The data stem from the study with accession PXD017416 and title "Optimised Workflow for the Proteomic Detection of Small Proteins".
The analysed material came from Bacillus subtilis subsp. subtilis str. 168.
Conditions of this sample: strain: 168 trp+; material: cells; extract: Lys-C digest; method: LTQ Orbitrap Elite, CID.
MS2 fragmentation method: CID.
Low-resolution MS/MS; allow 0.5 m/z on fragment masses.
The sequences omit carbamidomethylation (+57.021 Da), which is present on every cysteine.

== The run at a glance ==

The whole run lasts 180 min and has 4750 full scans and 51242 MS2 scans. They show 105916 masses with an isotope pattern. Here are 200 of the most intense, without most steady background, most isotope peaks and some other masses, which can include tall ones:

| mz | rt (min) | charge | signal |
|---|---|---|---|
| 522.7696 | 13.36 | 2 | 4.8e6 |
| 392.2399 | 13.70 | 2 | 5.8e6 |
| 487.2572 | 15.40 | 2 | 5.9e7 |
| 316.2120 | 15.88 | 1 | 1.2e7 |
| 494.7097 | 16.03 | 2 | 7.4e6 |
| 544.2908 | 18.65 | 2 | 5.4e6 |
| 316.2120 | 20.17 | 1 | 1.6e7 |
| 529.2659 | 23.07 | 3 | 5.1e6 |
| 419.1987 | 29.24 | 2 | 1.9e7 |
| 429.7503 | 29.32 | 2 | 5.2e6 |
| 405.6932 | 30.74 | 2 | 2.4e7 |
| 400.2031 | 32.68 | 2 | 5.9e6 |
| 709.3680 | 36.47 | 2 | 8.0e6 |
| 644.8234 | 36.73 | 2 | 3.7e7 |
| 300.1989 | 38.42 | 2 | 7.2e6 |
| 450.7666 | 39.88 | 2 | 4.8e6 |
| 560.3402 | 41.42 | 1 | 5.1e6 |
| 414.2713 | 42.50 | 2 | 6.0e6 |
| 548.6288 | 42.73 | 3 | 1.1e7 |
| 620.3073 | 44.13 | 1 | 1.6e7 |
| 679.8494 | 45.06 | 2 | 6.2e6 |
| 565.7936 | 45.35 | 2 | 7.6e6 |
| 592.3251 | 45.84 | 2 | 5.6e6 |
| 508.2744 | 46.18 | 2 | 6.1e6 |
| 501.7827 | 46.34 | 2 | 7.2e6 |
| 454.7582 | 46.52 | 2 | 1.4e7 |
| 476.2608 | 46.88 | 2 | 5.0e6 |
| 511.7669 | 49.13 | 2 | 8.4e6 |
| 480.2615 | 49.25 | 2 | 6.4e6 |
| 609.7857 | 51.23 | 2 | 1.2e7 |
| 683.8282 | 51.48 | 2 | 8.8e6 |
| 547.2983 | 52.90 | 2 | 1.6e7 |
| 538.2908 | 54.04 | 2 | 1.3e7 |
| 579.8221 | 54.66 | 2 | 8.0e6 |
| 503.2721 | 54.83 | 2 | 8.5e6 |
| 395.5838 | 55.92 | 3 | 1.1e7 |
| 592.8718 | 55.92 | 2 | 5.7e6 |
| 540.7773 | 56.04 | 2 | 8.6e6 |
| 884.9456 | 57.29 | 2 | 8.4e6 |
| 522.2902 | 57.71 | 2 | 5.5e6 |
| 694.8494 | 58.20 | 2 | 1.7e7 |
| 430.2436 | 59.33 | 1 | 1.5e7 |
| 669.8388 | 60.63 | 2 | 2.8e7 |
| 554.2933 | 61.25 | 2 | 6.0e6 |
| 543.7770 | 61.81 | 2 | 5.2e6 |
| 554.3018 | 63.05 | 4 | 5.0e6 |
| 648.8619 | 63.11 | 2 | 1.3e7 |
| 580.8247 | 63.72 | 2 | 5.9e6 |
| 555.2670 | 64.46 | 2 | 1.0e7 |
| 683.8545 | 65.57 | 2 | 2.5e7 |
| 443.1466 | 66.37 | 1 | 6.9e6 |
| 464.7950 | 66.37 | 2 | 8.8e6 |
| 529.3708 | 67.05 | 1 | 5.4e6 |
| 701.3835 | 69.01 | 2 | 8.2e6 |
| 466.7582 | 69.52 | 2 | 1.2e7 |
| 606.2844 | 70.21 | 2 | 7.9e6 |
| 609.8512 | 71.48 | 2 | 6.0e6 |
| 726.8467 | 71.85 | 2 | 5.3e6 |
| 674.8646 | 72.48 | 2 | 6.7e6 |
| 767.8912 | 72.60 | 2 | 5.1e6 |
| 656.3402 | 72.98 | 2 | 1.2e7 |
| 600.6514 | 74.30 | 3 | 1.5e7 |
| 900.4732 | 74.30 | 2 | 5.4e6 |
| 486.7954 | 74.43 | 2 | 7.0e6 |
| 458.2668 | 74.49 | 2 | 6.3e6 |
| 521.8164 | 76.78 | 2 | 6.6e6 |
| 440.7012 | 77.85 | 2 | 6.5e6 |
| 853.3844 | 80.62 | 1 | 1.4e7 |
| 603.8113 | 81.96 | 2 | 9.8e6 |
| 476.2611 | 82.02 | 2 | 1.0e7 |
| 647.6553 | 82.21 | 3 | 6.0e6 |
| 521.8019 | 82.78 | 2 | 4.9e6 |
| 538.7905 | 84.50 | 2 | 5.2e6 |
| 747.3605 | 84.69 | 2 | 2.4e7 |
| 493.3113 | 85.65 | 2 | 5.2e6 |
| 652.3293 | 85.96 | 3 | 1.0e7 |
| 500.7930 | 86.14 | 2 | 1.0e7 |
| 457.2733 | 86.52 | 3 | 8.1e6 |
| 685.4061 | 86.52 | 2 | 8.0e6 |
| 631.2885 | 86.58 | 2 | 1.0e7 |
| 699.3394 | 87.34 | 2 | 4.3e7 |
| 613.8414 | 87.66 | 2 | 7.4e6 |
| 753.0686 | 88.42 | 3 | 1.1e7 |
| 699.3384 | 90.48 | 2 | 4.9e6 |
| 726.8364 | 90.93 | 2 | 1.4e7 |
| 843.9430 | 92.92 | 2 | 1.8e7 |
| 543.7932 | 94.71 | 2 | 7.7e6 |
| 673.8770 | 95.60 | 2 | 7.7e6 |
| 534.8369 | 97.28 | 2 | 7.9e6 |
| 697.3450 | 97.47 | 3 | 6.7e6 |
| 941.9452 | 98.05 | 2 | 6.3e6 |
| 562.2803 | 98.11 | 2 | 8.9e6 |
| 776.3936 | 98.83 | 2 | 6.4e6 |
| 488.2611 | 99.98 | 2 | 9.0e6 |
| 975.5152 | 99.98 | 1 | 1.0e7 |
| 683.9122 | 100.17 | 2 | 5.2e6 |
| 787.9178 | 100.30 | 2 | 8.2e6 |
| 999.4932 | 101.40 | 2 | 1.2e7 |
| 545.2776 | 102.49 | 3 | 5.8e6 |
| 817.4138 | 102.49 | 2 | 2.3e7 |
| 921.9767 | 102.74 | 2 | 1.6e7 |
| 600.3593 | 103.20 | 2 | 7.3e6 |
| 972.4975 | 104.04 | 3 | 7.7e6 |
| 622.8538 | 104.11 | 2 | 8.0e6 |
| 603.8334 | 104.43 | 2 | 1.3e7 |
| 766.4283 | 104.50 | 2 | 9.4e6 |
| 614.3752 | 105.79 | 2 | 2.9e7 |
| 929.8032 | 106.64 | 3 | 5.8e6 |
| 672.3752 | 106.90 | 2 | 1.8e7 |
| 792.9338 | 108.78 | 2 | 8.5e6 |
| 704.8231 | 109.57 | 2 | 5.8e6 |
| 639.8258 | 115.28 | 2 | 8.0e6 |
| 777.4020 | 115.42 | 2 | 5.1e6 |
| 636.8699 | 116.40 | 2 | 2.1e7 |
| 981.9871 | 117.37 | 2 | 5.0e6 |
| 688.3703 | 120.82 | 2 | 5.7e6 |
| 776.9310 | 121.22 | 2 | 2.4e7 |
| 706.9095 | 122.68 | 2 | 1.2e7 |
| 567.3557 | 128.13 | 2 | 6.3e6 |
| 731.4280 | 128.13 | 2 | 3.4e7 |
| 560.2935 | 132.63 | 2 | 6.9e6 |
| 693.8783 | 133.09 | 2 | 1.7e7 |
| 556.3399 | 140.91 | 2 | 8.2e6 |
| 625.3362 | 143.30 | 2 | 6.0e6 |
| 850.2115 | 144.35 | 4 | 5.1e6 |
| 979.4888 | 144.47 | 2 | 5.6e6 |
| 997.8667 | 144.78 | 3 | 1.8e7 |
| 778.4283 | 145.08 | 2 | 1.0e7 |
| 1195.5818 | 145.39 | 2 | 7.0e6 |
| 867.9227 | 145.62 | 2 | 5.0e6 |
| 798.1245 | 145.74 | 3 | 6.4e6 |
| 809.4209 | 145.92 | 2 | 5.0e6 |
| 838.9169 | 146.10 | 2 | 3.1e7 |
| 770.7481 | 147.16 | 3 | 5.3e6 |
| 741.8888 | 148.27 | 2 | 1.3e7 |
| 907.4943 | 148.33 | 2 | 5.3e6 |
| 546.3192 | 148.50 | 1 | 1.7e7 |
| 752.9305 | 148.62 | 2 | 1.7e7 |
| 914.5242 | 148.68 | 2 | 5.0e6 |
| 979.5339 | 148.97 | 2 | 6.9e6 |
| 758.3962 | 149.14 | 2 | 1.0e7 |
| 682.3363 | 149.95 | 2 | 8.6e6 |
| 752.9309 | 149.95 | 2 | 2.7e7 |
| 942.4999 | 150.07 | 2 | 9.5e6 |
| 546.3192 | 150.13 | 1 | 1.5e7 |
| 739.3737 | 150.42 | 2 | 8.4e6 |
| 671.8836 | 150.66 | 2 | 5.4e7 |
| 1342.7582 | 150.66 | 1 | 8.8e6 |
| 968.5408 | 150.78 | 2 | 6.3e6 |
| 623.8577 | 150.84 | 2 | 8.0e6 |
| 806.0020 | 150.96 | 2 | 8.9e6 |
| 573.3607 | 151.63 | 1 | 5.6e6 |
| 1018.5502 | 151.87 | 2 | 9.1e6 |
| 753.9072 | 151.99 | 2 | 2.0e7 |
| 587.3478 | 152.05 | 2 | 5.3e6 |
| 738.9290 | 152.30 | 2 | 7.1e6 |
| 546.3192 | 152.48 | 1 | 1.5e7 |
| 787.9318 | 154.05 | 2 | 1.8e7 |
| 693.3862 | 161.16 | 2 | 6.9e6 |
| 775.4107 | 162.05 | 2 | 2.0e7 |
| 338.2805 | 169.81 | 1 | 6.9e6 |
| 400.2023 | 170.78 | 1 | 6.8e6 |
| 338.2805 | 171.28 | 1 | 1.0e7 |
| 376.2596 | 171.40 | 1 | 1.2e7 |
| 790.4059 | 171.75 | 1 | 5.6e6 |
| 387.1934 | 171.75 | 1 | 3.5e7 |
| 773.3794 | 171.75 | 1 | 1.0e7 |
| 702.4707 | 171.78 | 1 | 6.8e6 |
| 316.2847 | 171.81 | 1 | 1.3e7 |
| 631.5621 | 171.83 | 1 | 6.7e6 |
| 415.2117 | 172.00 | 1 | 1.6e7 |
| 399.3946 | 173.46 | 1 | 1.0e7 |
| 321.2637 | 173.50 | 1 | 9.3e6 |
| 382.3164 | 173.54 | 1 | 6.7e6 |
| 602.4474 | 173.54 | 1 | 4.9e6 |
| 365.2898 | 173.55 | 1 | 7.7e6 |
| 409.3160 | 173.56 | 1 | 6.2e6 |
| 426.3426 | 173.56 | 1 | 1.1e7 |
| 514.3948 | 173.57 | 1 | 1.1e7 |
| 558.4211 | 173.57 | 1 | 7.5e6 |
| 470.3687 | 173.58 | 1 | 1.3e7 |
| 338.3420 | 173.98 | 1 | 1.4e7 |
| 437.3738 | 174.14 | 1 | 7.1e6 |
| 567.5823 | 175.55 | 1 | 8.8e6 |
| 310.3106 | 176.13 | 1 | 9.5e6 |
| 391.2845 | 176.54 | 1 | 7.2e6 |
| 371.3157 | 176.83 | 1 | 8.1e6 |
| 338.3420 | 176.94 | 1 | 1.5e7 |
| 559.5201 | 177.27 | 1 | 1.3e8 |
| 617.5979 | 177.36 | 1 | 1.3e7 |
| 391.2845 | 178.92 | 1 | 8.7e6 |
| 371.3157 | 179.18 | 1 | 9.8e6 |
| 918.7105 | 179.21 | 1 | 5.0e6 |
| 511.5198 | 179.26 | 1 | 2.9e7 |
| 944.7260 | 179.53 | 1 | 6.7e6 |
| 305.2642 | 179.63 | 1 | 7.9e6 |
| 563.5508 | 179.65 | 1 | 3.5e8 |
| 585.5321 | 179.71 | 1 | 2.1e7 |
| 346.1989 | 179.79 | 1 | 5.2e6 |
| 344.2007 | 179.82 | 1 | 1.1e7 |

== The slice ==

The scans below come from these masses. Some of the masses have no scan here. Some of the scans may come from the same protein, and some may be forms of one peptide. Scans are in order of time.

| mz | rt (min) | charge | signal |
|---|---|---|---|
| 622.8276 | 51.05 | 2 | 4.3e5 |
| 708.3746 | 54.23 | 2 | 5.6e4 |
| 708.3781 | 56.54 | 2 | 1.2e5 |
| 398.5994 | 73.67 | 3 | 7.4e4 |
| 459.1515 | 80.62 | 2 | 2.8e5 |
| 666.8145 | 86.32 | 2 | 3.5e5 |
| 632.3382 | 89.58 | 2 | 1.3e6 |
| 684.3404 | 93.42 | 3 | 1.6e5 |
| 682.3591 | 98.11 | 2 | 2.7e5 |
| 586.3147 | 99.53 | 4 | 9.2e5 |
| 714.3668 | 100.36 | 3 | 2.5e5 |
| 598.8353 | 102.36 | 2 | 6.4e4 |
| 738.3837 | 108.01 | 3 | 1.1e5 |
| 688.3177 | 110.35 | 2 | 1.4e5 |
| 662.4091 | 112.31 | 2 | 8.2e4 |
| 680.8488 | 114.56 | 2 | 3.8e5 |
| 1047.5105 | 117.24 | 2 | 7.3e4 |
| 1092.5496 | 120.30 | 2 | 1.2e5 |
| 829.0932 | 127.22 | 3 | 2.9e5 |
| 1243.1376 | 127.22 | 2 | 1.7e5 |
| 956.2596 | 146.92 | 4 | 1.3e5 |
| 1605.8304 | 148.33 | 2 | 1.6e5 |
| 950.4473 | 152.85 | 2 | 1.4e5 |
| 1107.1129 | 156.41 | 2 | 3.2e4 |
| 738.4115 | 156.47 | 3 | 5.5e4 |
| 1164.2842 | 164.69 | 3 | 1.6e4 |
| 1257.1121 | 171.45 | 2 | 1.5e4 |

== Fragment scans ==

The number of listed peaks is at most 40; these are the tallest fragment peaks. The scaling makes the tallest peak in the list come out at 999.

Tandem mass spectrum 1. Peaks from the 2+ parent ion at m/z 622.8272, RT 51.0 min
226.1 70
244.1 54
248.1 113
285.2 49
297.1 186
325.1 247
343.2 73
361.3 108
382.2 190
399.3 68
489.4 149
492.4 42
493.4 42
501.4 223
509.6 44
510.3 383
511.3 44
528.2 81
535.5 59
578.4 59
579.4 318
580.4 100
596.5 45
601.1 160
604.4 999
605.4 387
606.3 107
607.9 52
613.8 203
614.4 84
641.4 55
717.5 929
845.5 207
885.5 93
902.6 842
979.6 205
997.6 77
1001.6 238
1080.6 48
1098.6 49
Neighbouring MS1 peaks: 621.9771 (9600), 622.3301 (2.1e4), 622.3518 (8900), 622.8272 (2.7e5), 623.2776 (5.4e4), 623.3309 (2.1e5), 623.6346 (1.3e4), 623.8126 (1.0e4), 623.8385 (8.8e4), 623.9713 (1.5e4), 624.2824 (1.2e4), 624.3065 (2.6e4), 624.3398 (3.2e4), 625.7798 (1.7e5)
Assignment: ENVGQIDQITK
Confidence: 99%
Protein: Putative sensory transducer protein YfmS (yfmS, O06477)
Assigned peaks: 226.1 b2-H2O | 244.1 b2 | 248.1 y2 | 325.1 b3-H2O | 343.2 b3 | 361.3 y3 | 382.2 b4-H2O | 489.4 y4 | 492.4 y9-H2O++ | 501.4 y9++ | 510.3 b5-H2O | 528.2 b5 | 604.4 y5 | 605.4 y5 isotope | 613.8 precursor-H2O++ | 641.4 b6 | 717.5 y6 | 845.5 y7 | 885.5 y8-NH3 | 902.6 y8 | 979.6 b9-H2O | 997.6 b9 | 1001.6 y9 | 1080.6 b10-H2O

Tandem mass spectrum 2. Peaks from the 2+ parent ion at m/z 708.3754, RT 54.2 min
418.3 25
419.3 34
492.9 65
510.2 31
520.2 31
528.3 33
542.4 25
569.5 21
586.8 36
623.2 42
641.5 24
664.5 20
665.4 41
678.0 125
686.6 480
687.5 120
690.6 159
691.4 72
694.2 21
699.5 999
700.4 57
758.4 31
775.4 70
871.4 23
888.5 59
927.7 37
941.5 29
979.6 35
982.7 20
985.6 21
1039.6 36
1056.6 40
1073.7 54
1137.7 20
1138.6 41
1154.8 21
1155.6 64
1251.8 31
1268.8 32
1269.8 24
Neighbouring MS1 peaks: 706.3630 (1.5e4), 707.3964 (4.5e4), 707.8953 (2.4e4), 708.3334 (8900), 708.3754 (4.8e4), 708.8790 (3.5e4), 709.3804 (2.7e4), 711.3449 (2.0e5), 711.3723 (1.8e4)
Compared with scan 1, this peptide measures about 171.10 Da heavier. Shared peaks include scan 1's b5 and b6. Shifted by that mass: that scan's y2 to 419.3 (y3 here), y5 to 775.4 (y6 here), y6 to 888.5 (y7 here), y8 to 1073.7 (y9 here).
Assignment: ENVGQIDQITK[Carbamyl]K
Confidence: 85%
Protein: Putative sensory transducer protein YfmS (yfmS, O06477)
Assigned peaks: 419.3 y3 | 510.2 b5-H2O | 528.3 b5 | 623.2 b6-H2O | 641.5 b6 | 699.5 precursor-H2O++ | 758.4 y6-NH3 | 775.4 y6 | 871.4 y7-NH3 | 888.5 y7 | 979.6 b9-H2O | 1056.6 y9-NH3 | 1073.7 y9 | 1155.6 y10-NH3

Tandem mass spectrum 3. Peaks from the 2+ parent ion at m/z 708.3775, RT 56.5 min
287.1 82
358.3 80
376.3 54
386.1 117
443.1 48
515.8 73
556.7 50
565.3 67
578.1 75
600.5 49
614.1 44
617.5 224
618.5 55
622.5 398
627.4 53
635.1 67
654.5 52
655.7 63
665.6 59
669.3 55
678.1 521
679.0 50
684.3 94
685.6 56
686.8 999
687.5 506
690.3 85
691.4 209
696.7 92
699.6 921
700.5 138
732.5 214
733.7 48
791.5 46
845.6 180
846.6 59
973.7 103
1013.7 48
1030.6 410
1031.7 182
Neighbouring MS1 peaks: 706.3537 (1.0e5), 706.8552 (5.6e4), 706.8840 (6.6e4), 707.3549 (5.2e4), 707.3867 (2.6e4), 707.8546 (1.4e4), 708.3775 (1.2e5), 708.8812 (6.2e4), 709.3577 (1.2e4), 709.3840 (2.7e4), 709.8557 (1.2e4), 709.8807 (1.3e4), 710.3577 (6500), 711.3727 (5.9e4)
Assignment: [Carbamyl]-ENVGQIDQITKK
Confidence: 85%
Protein: Putative sensory transducer protein YfmS (yfmS, O06477)
Assigned peaks: 287.1 b2 | 376.3 y3 | 386.1 b3 | 443.1 b4 | 515.8 y9++ | 617.5 y5 | 618.5 y5 isotope | 622.5 y11++ | 684.3 b6 | 699.6 precursor-H2O++ | 732.5 y6 | 845.6 y7 | 846.6 y7 isotope | 973.7 y8 | 1013.7 y9-NH3 | 1030.6 y9 | 1031.7 y9 isotope

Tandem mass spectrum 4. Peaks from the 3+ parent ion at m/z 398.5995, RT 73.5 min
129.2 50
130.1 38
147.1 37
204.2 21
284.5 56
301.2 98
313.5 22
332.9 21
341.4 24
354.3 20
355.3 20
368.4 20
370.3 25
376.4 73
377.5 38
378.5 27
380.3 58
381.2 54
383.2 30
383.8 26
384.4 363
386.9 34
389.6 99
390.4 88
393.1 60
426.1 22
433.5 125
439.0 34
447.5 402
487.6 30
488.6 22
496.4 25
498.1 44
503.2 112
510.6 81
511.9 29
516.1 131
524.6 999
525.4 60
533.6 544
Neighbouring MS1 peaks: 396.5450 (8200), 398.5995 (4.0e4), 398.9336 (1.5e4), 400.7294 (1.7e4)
Assignment: [Carbamyl]-RIVRLLVPGK
Confidence: 85%
Protein: ATP-dependent protease ATPase subunit ClpY (clpY, P39778)
Assigned peaks: 147.1 y1 | 204.2 y2 | 301.2 y3 | 384.4 a3 | 447.5 b7++ | 524.6 b9++

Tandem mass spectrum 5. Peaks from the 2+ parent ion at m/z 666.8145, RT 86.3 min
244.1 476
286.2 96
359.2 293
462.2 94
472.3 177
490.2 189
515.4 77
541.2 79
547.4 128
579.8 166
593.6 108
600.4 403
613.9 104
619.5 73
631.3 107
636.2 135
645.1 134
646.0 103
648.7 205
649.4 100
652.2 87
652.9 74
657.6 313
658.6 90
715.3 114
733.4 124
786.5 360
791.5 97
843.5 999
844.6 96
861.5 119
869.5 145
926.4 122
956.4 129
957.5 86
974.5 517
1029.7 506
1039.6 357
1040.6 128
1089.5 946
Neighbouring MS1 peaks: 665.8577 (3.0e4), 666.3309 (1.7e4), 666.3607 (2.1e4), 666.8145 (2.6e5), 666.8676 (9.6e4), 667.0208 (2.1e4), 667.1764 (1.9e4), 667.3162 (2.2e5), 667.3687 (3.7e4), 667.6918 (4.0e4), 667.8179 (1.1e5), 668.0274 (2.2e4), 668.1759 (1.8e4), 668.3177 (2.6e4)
Assignment: SSEWGWQIDPK
Confidence: 99%
Protein: Aryl-phospho-beta-D-glucosidase BglH (bglH, P40740)
Assigned peaks: 244.1 y2 | 286.2 b3-H2O | 359.2 y3 | 462.2 a4 | 472.3 y4 | 490.2 b4 | 515.4 y8++ | 547.4 b5 | 579.8 y9++ | 600.4 y5 | 657.6 precursor-H2O++ | 715.3 b6-H2O | 733.4 b6 | 786.5 y6 | 843.5 y7 | 844.6 y7 isotope | 861.5 b7 | 956.4 b8-H2O | 974.5 b8 | 1029.7 y8 | 1089.5 b9

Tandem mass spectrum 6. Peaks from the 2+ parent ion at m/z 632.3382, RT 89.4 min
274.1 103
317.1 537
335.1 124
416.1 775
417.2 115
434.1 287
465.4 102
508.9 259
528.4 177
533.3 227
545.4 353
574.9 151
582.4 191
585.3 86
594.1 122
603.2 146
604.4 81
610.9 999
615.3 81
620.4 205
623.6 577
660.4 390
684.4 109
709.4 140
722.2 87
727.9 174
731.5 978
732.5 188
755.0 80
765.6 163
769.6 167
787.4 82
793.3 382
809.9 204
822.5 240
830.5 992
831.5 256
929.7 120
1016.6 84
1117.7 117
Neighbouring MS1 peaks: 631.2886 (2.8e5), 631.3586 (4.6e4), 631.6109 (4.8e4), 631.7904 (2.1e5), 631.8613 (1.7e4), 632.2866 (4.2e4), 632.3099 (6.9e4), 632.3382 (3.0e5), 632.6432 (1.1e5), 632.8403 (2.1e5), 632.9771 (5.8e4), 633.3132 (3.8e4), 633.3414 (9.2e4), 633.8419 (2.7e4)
Assignment: [Carbamyl]-GFSVVADEIRK
Confidence: 90%
Protein: Putative sensory transducer protein YfmS (yfmS, O06477)
Assigned peaks: 317.1 b3-H2O | 335.1 b3 | 434.1 b4 | 465.4 y8++ | 508.9 y9++ | 528.4 y4-NH3 | 533.3 b5 | 545.4 y4 | 582.4 y10++ | 623.6 precursor-H2O++ | 660.4 y5 | 731.5 y6 | 732.5 y6 isotope | 830.5 y7 | 831.5 y7 isotope | 929.7 y8 | 1016.6 y9 | 1117.7 b10

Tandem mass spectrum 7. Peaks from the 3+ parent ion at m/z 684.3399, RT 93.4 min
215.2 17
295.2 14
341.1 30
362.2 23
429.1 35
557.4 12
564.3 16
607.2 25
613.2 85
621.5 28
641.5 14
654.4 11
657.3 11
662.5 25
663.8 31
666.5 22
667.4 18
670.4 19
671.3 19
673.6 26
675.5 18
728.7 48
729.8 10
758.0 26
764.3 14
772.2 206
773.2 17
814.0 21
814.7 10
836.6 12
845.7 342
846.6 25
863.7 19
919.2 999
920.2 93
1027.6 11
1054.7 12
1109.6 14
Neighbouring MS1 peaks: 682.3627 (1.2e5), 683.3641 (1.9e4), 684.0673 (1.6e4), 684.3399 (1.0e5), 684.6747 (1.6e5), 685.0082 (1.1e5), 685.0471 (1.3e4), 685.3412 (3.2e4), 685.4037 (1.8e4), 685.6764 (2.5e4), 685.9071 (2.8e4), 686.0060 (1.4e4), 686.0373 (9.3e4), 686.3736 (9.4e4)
Assignment: TLFFSDVQARGAYPGYMK
Confidence: 90%
Protein: Aryl-phospho-beta-D-glucosidase BglH (bglH, P40740)
Assigned peaks: 362.2 b3 | 613.2 y16+++ or y11-NH3++ | 621.5 y11++ | 772.2 y14++ | 845.7 y15++ | 919.2 y16++

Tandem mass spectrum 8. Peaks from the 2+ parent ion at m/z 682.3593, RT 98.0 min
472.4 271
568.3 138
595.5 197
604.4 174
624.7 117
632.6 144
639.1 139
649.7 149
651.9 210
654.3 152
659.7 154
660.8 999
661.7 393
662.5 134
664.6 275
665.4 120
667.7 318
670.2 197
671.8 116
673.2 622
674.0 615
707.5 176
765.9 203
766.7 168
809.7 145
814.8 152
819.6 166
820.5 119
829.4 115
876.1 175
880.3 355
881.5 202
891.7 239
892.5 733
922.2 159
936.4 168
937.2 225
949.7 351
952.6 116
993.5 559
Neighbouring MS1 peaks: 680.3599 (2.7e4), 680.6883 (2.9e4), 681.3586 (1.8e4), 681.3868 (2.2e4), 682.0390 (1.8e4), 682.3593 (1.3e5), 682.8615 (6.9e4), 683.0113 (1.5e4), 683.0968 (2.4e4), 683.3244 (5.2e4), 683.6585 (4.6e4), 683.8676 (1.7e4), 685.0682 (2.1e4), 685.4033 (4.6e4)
Assignment: unknown

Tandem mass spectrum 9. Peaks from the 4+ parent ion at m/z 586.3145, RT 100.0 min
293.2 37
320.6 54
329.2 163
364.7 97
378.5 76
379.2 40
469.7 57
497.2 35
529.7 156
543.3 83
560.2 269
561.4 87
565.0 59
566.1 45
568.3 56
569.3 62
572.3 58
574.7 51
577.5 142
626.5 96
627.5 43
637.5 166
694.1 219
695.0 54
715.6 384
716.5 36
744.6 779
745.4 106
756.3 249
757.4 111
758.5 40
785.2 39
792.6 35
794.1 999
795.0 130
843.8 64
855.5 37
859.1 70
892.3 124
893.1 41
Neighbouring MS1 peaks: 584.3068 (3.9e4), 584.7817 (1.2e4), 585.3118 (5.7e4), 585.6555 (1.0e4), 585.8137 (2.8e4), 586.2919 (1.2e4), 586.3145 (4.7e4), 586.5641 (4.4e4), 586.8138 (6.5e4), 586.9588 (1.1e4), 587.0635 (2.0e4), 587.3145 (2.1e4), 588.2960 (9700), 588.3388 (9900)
Assignment: [Carbamyl]-HHIEPVVTISHYEMPLGLVK
Confidence: 35%
Protein: Aryl-phospho-beta-D-glucosidase BglH (bglH, P40740), if the peptide is right
Assigned peaks: 329.2 b5++ | 529.7 y14+++ or b13+++ | 560.2 b4 | 561.4 b4 isotope | 626.5 y6 | 627.5 y6 isotope | 637.5 y11++ | 694.1 y12++ | 715.6 y19-H2O+++ | 744.6 y13++ | 756.3 b6 | 757.4 y7 | 758.5 y7 isotope | 794.1 y14++ | 855.5 b7 | 859.1 b14++ | 892.3 y16++

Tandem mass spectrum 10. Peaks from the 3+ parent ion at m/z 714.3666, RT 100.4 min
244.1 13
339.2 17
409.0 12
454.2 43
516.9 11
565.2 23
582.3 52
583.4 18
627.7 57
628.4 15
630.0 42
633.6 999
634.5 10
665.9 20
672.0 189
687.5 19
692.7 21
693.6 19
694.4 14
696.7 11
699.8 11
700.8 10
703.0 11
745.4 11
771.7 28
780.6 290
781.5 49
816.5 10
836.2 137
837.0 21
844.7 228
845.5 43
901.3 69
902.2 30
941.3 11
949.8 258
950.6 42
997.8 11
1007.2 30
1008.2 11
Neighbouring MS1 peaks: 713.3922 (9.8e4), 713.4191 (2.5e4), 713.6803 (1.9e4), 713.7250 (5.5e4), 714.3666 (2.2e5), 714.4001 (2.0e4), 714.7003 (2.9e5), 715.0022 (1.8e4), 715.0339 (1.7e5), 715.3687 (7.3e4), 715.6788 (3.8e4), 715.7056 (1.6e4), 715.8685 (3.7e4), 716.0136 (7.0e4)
Assignment: AGDPLQEGDIITDAIRSNQK
Confidence: 99%
Protein: Putative sensory transducer protein YfmS (yfmS, O06477)
Assigned peaks: 454.2 b5 | 565.2 b6-NH3 | 582.3 b6 | 583.4 b6 isotope | 630.0 y11++ | 633.6 y17+++ | 672.0 y18+++ | 780.6 y14++ | 844.7 y15++ | 901.3 y16++ | 949.8 y17++ | 1007.2 y18++

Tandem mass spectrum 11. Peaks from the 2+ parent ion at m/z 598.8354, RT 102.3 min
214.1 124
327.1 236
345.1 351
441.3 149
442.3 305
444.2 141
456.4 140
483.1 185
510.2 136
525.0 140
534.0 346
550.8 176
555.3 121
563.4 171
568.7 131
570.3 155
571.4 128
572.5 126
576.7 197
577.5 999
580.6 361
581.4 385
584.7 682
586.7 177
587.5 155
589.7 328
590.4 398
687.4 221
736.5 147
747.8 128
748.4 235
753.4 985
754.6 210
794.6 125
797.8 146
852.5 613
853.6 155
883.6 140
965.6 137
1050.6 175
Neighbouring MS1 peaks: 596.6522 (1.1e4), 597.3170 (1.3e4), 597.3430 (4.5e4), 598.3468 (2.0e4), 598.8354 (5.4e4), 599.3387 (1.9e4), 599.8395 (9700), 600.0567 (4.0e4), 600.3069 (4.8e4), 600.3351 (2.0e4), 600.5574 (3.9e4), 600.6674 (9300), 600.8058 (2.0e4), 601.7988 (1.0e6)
Assignment: [Carbamyl]-STLVNEILHK
Confidence: 70%
Protein: UvrABC system protein A (uvrA, O34863), if the peptide is right
Assigned peaks: 214.1 b2-H2O | 327.1 b3-H2O | 345.1 b3 | 444.2 b4 | 510.2 y4 | 525.0 y9-H2O++ | 534.0 y9++ | 589.7 precursor-H2O++ | 687.4 b6 | 753.4 y6 | 754.6 y6 isotope | 852.5 y7 | 853.6 y7 isotope | 965.6 y8 | 1050.6 b9

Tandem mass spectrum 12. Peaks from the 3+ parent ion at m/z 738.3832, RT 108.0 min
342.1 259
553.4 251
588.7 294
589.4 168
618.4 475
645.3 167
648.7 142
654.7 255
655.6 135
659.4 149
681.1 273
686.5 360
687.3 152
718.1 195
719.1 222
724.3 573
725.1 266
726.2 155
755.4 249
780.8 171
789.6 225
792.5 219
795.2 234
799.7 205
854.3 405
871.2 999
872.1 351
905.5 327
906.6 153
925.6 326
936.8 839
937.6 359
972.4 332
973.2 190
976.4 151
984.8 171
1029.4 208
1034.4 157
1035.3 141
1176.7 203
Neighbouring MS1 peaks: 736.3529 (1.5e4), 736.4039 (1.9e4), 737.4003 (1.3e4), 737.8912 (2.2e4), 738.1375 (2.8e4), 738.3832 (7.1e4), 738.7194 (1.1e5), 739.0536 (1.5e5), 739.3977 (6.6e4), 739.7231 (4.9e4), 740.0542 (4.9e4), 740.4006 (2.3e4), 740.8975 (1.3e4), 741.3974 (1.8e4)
Assignment: RNAMYQAAHHQFVASALAVK
Confidence: 99%
Protein: a variant or close relative of Aryl-phospho-beta-D-glucosidase BglH (bglH, P40740)
Assigned peaks: 342.1 b3 | 648.7 y18+++ | 654.7 y12++ or b11++ | 659.4 y7 | 686.5 y19+++ | 789.6 y15++ | 871.2 y16++ | 905.5 y9 | 906.6 y9 isotope | 936.8 y17++ | 972.4 y18++ | 984.8 b18++ | 1029.4 y19++ | 1034.4 b19++

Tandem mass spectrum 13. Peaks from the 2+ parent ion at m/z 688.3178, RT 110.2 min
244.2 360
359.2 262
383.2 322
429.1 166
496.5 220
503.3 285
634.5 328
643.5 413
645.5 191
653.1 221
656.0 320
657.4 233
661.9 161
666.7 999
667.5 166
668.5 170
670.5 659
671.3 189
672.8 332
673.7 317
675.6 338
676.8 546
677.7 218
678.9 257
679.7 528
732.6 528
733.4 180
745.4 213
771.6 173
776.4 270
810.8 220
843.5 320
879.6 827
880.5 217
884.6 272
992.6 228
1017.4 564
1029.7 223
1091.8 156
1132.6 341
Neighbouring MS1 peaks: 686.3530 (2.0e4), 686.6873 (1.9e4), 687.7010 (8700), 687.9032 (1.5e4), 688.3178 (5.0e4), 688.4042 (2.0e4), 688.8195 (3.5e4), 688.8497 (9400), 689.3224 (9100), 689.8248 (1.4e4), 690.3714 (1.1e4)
Against scan 5, this peptide measures about 43.01 Da heavier. Recurring here: scan 5's y2, y3, y7 and y8. Shifted by that mass: that scan's b6 to 776.4, b8 to 1017.4, b9 to 1132.6.
Assignment: [Carbamyl]-SSEWGWQIDPK
Confidence: 70%
Protein: Aryl-phospho-beta-D-glucosidase BglH (bglH, P40740), if the peptide is right
Assigned peaks: 244.2 y2 | 359.2 y3 | 679.7 precursor-H2O++ | 776.4 b6 | 843.5 y7 | 1017.4 b8 | 1029.7 y8 | 1132.6 b9

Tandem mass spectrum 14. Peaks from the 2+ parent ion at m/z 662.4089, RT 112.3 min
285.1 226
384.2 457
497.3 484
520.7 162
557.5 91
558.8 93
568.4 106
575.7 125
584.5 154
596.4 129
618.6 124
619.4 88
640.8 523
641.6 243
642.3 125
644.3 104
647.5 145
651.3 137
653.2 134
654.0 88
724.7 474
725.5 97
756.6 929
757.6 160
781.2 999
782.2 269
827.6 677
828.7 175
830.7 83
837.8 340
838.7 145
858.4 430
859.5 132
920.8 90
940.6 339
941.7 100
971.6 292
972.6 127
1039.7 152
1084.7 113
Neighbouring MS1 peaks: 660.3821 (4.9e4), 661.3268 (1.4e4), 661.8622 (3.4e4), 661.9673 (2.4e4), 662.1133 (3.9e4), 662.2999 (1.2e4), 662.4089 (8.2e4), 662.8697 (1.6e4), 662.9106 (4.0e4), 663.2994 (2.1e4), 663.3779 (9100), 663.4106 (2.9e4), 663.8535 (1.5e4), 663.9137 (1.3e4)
Assignment: [Carbamyl]-LQVLAPIVSGRK
Confidence: 40%
Protein: UvrABC system protein A (uvrA, O34863), if the peptide is right
Assigned peaks: 285.1 b2 | 384.2 b3 | 497.3 b4 | 568.4 b5 | 584.5 y11++ | 756.6 y7 | 757.6 y7 isotope | 827.6 y8 | 828.7 y8 isotope | 940.6 y9 | 941.7 y9 isotope | 1039.7 y10

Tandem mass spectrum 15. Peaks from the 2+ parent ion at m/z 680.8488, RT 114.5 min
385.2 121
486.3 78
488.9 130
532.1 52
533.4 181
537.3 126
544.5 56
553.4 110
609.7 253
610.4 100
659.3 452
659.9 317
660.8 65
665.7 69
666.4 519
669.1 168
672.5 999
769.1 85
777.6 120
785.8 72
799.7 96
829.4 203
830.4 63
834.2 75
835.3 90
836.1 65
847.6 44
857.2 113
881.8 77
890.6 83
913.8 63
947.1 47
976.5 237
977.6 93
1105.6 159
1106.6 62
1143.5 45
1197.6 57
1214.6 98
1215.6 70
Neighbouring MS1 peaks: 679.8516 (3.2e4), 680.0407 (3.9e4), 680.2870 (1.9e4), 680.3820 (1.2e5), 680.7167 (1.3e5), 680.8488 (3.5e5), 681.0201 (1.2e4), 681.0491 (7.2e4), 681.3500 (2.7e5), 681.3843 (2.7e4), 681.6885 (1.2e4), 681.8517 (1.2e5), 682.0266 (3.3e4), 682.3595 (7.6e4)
Assignment: [Carbamyl]-VIEFYERYAK
Confidence: 90%
Protein: Aryl-phospho-beta-D-glucosidase BglH (bglH, P40740)
Assigned peaks: 385.2 b3 | 488.9 y7++ | 532.1 b4 | 537.3 y4 | 553.4 y8++ | 609.7 y9++ | 666.4 y5 | 829.4 y6 | 830.4 y6 isotope | 976.5 y7 | 977.6 y7 isotope | 1105.6 y8 | 1106.6 y8 isotope | 1143.5 b8 | 1197.6 b9-NH3 | 1214.6 b9 | 1215.6 b9 isotope

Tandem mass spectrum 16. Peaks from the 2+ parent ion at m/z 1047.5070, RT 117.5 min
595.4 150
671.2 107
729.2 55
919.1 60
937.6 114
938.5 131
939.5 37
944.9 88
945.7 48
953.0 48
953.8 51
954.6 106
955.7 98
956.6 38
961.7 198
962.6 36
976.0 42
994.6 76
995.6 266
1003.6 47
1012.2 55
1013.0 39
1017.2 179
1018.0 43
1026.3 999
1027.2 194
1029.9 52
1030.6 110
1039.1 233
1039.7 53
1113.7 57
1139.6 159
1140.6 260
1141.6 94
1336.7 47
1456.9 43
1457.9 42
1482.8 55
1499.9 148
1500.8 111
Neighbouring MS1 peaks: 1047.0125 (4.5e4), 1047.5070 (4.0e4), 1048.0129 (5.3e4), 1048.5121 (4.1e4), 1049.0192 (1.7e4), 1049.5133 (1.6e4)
Assignment: [Carbamyl]-TLFFSDVQARGAYPGYMK
Confidence: 35%
Protein: Aryl-phospho-beta-D-glucosidase BglH (bglH, P40740), if the peptide is right
Assigned peaks: 595.4 y5 | 671.2 y12++ | 919.1 y16++ | 953.8 a8 | 1113.7 y10 | 1336.7 b12 | 1482.8 b13-NH3 | 1499.9 b13 | 1500.8 b13 isotope

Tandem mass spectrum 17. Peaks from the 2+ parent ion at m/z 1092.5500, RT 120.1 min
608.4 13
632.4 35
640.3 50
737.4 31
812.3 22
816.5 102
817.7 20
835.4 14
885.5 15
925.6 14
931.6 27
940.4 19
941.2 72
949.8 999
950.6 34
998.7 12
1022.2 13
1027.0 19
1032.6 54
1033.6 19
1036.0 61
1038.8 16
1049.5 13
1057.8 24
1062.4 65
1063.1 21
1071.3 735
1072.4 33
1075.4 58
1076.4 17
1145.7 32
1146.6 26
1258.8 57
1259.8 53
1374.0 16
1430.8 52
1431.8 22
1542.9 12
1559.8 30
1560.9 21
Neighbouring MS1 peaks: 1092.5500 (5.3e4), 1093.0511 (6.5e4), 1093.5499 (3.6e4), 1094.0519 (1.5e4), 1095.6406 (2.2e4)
Assignment: [Carbamyl]-AGDPLQEGDIITDAIRSNQK
Confidence: 80%
Protein: Putative sensory transducer protein YfmS (yfmS, O06477), if the peptide is right
Assigned peaks: 608.4 b6-NH3 | 632.4 y5 | 737.4 b7-NH3 | 816.5 y7 | 817.7 y7 isotope | 931.6 y8 | 949.8 y17++ | 1032.6 y9 | 1033.6 y9 isotope | 1145.7 y10 | 1146.6 y10 isotope | 1258.8 y11 | 1259.8 y11 isotope | 1430.8 y13 | 1431.8 y13 isotope | 1559.8 y14 | 1560.9 y14 isotope

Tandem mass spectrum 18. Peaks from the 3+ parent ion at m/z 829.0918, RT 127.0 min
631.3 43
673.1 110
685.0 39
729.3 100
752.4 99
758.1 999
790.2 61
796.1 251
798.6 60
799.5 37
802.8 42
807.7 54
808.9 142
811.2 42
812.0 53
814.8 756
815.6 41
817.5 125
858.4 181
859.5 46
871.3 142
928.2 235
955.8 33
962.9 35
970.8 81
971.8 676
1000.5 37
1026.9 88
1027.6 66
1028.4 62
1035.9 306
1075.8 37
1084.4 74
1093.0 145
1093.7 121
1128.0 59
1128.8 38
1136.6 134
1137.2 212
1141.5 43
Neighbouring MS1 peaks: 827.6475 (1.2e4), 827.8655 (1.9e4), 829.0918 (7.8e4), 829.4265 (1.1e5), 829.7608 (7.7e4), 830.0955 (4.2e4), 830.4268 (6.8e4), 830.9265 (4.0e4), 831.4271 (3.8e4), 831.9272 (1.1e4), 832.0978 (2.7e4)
Assignment: [Carbamyl]-GISDQSNLLGLNAAIEAARAGESGK
Confidence: 40%
Protein: Putative sensory transducer protein YfmS (yfmS, O06477), if the peptide is right
Assigned peaks: 631.3 b6 | 673.1 y14++ | 729.3 y15++ or y22+++ | 758.1 y16++ | 796.1 y24+++ | 814.8 y17++ | 858.4 b8 | 859.5 b8 isotope | 871.3 y18++ | 928.2 y19++ | 971.8 y20++ | 1035.9 y21++ | 1093.0 y22++ | 1136.6 y23++

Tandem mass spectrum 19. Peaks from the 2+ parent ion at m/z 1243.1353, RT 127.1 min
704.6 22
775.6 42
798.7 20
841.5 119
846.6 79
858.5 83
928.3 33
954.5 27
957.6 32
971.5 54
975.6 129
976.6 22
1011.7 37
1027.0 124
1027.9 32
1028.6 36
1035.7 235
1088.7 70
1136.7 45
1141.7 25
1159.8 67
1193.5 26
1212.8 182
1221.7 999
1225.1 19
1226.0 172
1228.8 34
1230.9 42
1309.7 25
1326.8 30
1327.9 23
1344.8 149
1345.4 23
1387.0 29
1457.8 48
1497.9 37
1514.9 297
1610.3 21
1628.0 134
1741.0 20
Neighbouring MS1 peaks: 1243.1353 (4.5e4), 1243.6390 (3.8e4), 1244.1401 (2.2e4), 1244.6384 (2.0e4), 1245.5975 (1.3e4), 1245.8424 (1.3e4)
Assignment: [Carbamyl]-GISDQSNLLGLNAAIEAARAGESGK
Confidence: 70%
Protein: Putative sensory transducer protein YfmS (yfmS, O06477), if the peptide is right
Assigned peaks: 704.6 y7 | 775.6 y8 | 841.5 b8-NH3 | 846.6 y9 | 858.5 b8 | 928.3 y19++ | 954.5 b9-NH3 | 957.6 y10-H2O | 971.5 b9 | 975.6 y10 | 976.6 y10 isotope | 1011.7 b10-NH3 | 1028.6 b10 | 1035.7 y21++ | 1088.7 y11 | 1136.7 y23++ | 1159.8 y12 | 1212.8 y13-H2O | 1309.7 b13-NH3 | 1344.8 y14 | 1457.8 y15 | 1497.9 y16-NH3 | 1514.9 y16 | 1628.0 y17 | 1741.0 y18

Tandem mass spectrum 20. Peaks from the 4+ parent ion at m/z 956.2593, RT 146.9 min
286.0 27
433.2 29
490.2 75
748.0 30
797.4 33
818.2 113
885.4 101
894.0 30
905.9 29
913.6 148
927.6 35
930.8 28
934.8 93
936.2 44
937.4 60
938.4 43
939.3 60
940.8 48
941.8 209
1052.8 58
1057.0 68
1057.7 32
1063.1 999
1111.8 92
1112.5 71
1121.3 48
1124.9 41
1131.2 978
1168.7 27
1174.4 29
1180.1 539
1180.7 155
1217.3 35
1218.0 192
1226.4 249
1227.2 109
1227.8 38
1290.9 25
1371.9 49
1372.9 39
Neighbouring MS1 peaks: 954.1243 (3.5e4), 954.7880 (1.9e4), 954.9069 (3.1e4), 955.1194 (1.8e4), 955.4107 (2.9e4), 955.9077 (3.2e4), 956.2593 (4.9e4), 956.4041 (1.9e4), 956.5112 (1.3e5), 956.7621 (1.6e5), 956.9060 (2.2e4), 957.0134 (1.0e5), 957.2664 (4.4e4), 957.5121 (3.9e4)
Assignment: [Carbamyl]-ELFGFPLIARAIPLHDENGRVIGGVGLGTSLEESSK
Confidence: 35%
Protein: Putative sensory transducer protein YfmS (yfmS, O06477), if the peptide is right
Assigned peaks: 286.0 b2 | 490.2 b4 | 748.0 y22+++ | 818.2 y24+++ | 937.4 y9 | 938.4 y9 isotope | 1052.8 y21++ | 1063.1 y31+++ | 1111.8 y32+++ | 1121.3 y22++ | 1168.7 y23-H2O++ | 1180.1 y34+++ | 1226.4 y24++ | 1371.9 b12 | 1372.9 b12 isotope

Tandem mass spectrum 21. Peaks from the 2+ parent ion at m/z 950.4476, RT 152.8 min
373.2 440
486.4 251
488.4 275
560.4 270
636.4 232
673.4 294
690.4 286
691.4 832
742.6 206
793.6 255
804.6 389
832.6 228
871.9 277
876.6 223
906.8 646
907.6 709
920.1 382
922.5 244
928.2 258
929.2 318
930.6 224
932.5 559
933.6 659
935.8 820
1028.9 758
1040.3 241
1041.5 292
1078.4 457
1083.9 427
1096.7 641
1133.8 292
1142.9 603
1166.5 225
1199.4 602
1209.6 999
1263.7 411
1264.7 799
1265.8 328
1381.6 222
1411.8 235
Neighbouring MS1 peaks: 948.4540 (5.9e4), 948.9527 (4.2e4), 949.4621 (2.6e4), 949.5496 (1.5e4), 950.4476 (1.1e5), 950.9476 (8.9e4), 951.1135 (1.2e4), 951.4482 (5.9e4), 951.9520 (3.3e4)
Assignment: not identified

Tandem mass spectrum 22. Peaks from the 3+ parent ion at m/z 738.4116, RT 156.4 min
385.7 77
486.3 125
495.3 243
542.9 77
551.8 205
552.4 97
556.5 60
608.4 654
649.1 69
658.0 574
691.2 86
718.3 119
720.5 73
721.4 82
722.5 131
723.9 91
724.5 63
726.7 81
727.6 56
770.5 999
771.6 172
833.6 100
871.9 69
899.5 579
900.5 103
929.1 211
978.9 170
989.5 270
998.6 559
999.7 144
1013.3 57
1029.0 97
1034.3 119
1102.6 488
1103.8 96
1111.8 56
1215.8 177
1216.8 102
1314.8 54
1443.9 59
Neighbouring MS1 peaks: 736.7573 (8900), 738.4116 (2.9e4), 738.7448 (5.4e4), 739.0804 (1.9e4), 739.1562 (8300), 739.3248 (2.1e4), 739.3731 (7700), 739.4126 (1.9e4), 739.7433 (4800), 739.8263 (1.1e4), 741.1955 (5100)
Assignment: [Carbamyl]-LTVDDFVRILVEPDNALLK
Confidence: 80%
Protein: ATP-dependent protease ATPase subunit ClpY (clpY, P39778), if the peptide is right
Assigned peaks: 385.7 y7++ | 486.3 b8-H2O++ | 495.3 b8++ | 551.8 b9++ | 556.5 y10++ | 608.4 b10++ | 649.1 b11-H2O++ | 658.0 b11++ | 691.2 y12++ | 722.5 b12++ | 770.5 y7 | 771.6 y7 isotope | 833.6 b7 | 871.9 y15++ | 899.5 y8 | 900.5 y8 isotope | 929.1 y16++ | 978.9 y17++ | 989.5 b8 | 998.6 y9 | 999.7 y9 isotope | 1029.0 y18++ | 1034.3 b18++ | 1102.6 b9 | 1103.8 b9 isotope | 1111.8 y10 | 1215.8 b10 | 1216.8 b10 isotope | 1314.8 b11 | 1443.9 b12

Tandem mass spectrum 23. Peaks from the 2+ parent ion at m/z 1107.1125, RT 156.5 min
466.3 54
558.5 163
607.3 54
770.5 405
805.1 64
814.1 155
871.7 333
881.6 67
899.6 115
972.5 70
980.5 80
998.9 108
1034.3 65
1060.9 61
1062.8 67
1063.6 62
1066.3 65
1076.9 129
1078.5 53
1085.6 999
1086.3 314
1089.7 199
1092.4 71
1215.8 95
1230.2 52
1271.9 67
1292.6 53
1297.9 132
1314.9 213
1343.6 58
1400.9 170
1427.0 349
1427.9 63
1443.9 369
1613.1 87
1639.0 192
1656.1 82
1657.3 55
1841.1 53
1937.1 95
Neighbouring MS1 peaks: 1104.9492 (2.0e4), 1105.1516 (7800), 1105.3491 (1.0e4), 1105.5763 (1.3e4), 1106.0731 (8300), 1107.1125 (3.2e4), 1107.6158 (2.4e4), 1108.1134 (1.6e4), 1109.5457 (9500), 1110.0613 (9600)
Assignment: [Carbamyl]-LTVDDFVRILVEPDNALLK
Confidence: 40%
Protein: ATP-dependent protease ATPase subunit ClpY (clpY, P39778), if the peptide is right
Assigned peaks: 558.5 y5 | 770.5 y7 | 805.1 y14-H2O++ | 814.1 y14++ | 871.7 y15++ | 881.6 y8-H2O | 899.6 y8 | 972.5 b8-NH3 | 1034.3 b18++ | 1085.6 b9-NH3 | 1215.8 b10 | 1297.9 b11-NH3 | 1314.9 b11 | 1443.9 b12 | 1639.0 b14-NH3 | 1656.1 b14 | 1841.1 b16 | 1937.1 b17-NH3

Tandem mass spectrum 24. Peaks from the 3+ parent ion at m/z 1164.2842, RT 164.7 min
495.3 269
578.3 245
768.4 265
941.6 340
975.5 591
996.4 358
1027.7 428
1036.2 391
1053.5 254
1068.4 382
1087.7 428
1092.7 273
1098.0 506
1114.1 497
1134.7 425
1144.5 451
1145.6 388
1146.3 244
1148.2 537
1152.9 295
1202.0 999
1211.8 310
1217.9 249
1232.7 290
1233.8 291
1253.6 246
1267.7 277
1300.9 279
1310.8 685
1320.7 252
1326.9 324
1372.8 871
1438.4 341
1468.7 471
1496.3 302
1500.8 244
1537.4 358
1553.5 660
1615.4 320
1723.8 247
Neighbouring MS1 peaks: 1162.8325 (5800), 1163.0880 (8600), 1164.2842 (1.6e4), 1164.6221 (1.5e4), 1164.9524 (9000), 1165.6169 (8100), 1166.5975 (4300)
Assignment: none found

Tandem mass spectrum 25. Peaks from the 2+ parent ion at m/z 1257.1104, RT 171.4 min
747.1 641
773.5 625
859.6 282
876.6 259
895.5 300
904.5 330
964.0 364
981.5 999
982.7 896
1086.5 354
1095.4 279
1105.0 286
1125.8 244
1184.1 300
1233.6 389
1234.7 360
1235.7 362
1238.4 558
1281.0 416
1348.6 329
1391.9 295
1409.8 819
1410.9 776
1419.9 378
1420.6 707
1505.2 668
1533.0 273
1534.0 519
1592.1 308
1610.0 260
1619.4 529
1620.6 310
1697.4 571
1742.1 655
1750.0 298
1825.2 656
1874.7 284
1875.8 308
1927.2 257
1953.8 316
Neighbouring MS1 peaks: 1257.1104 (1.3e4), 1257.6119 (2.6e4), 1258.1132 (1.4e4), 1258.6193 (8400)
Assignment: [Carbamyl]-SISDVLDMTVEDALSFFENIPK
Confidence: 40%
Protein: UvrABC system protein A (uvrA, O34863), if the peptide is right
Assigned peaks: 773.5 b7 | 876.6 a8 or y7-H2O | 904.5 b8 | 981.5 y8 | 1086.5 b10-H2O | 1233.6 b11 | 1234.7 b11 isotope | 1281.0 y11 | 1348.6 b12 | 1391.9 y12-H2O or a13 | 1409.8 y12 | 1410.9 y12 isotope | 1533.0 b14 | 1610.0 y14

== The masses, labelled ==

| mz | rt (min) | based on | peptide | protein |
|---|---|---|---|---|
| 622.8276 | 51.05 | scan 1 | ENVGQIDQITK | yfmS |
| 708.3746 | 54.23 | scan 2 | ENVGQIDQITK[Carbamyl]K | yfmS |
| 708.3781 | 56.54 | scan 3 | [Carbamyl]-ENVGQIDQITKK | yfmS |
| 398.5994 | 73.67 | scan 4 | [Carbamyl]-RIVRLLVPGK | clpY |
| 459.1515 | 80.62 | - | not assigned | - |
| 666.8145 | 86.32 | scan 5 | SSEWGWQIDPK | bglH |
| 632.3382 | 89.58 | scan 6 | [Carbamyl]-GFSVVADEIRK | yfmS |
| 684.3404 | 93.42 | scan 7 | TLFFSDVQARGAYPGYMK | bglH |
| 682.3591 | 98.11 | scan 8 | not assigned | - |
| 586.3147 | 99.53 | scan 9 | [Carbamyl]-HHIEPVVTISHYEMPLGLVK (only a guess) | bglH, if the peptide is right |
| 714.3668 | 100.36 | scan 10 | AGDPLQEGDIITDAIRSNQK | yfmS |
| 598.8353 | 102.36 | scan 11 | [Carbamyl]-STLVNEILHK (uncertain) | uvrA, if the peptide is right |
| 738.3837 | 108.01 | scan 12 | RNAMYQAAHHQFVASALAVK | a variant or close relative of bglH |
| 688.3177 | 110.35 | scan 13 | [Carbamyl]-SSEWGWQIDPK (uncertain) | bglH, if the peptide is right |
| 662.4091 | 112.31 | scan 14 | [Carbamyl]-LQVLAPIVSGRK (only a guess) | uvrA, if the peptide is right |
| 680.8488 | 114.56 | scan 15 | [Carbamyl]-VIEFYERYAK | bglH |
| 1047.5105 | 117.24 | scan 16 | [Carbamyl]-TLFFSDVQARGAYPGYMK (only a guess) | bglH, if the peptide is right |
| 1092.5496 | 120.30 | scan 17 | [Carbamyl]-AGDPLQEGDIITDAIRSNQK (uncertain) | yfmS, if the peptide is right |
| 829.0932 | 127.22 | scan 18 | [Carbamyl]-GISDQSNLLGLNAAIEAARAGESGK (only a guess) | yfmS, if the peptide is right |
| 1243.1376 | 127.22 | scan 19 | [Carbamyl]-GISDQSNLLGLNAAIEAARAGESGK (uncertain) | yfmS, if the peptide is right |
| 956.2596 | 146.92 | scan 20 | [Carbamyl]-ELFGFPLIARAIPLHDENGRVIGGVGLGTSLEESSK (only a guess) | yfmS, if the peptide is right |
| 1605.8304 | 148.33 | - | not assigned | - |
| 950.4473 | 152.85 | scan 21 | not assigned | - |
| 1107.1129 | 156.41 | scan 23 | [Carbamyl]-LTVDDFVRILVEPDNALLK (only a guess) | clpY, if the peptide is right |
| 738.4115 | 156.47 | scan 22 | [Carbamyl]-LTVDDFVRILVEPDNALLK (uncertain) | clpY, if the peptide is right |
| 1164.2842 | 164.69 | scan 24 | not assigned | - |
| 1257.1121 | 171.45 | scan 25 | [Carbamyl]-SISDVLDMTVEDALSFFENIPK (only a guess) | uvrA, if the peptide is right |

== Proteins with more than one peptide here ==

- Scans 1, 2, 3, 6 and 10: 4 peptides of Putative sensory transducer protein YfmS (yfmS, O06477). These scans cover residues 58-77, 204-214 and 221-232 of its 286 residues. Scans 17, 18, 19 and 20 may belong here too.
- Scans 5, 7, 12 and 15: 4 peptides of Aryl-phospho-beta-D-glucosidase BglH (bglH, P40740) or of its close relatives. Scans 9, 13 and 16 may belong here too.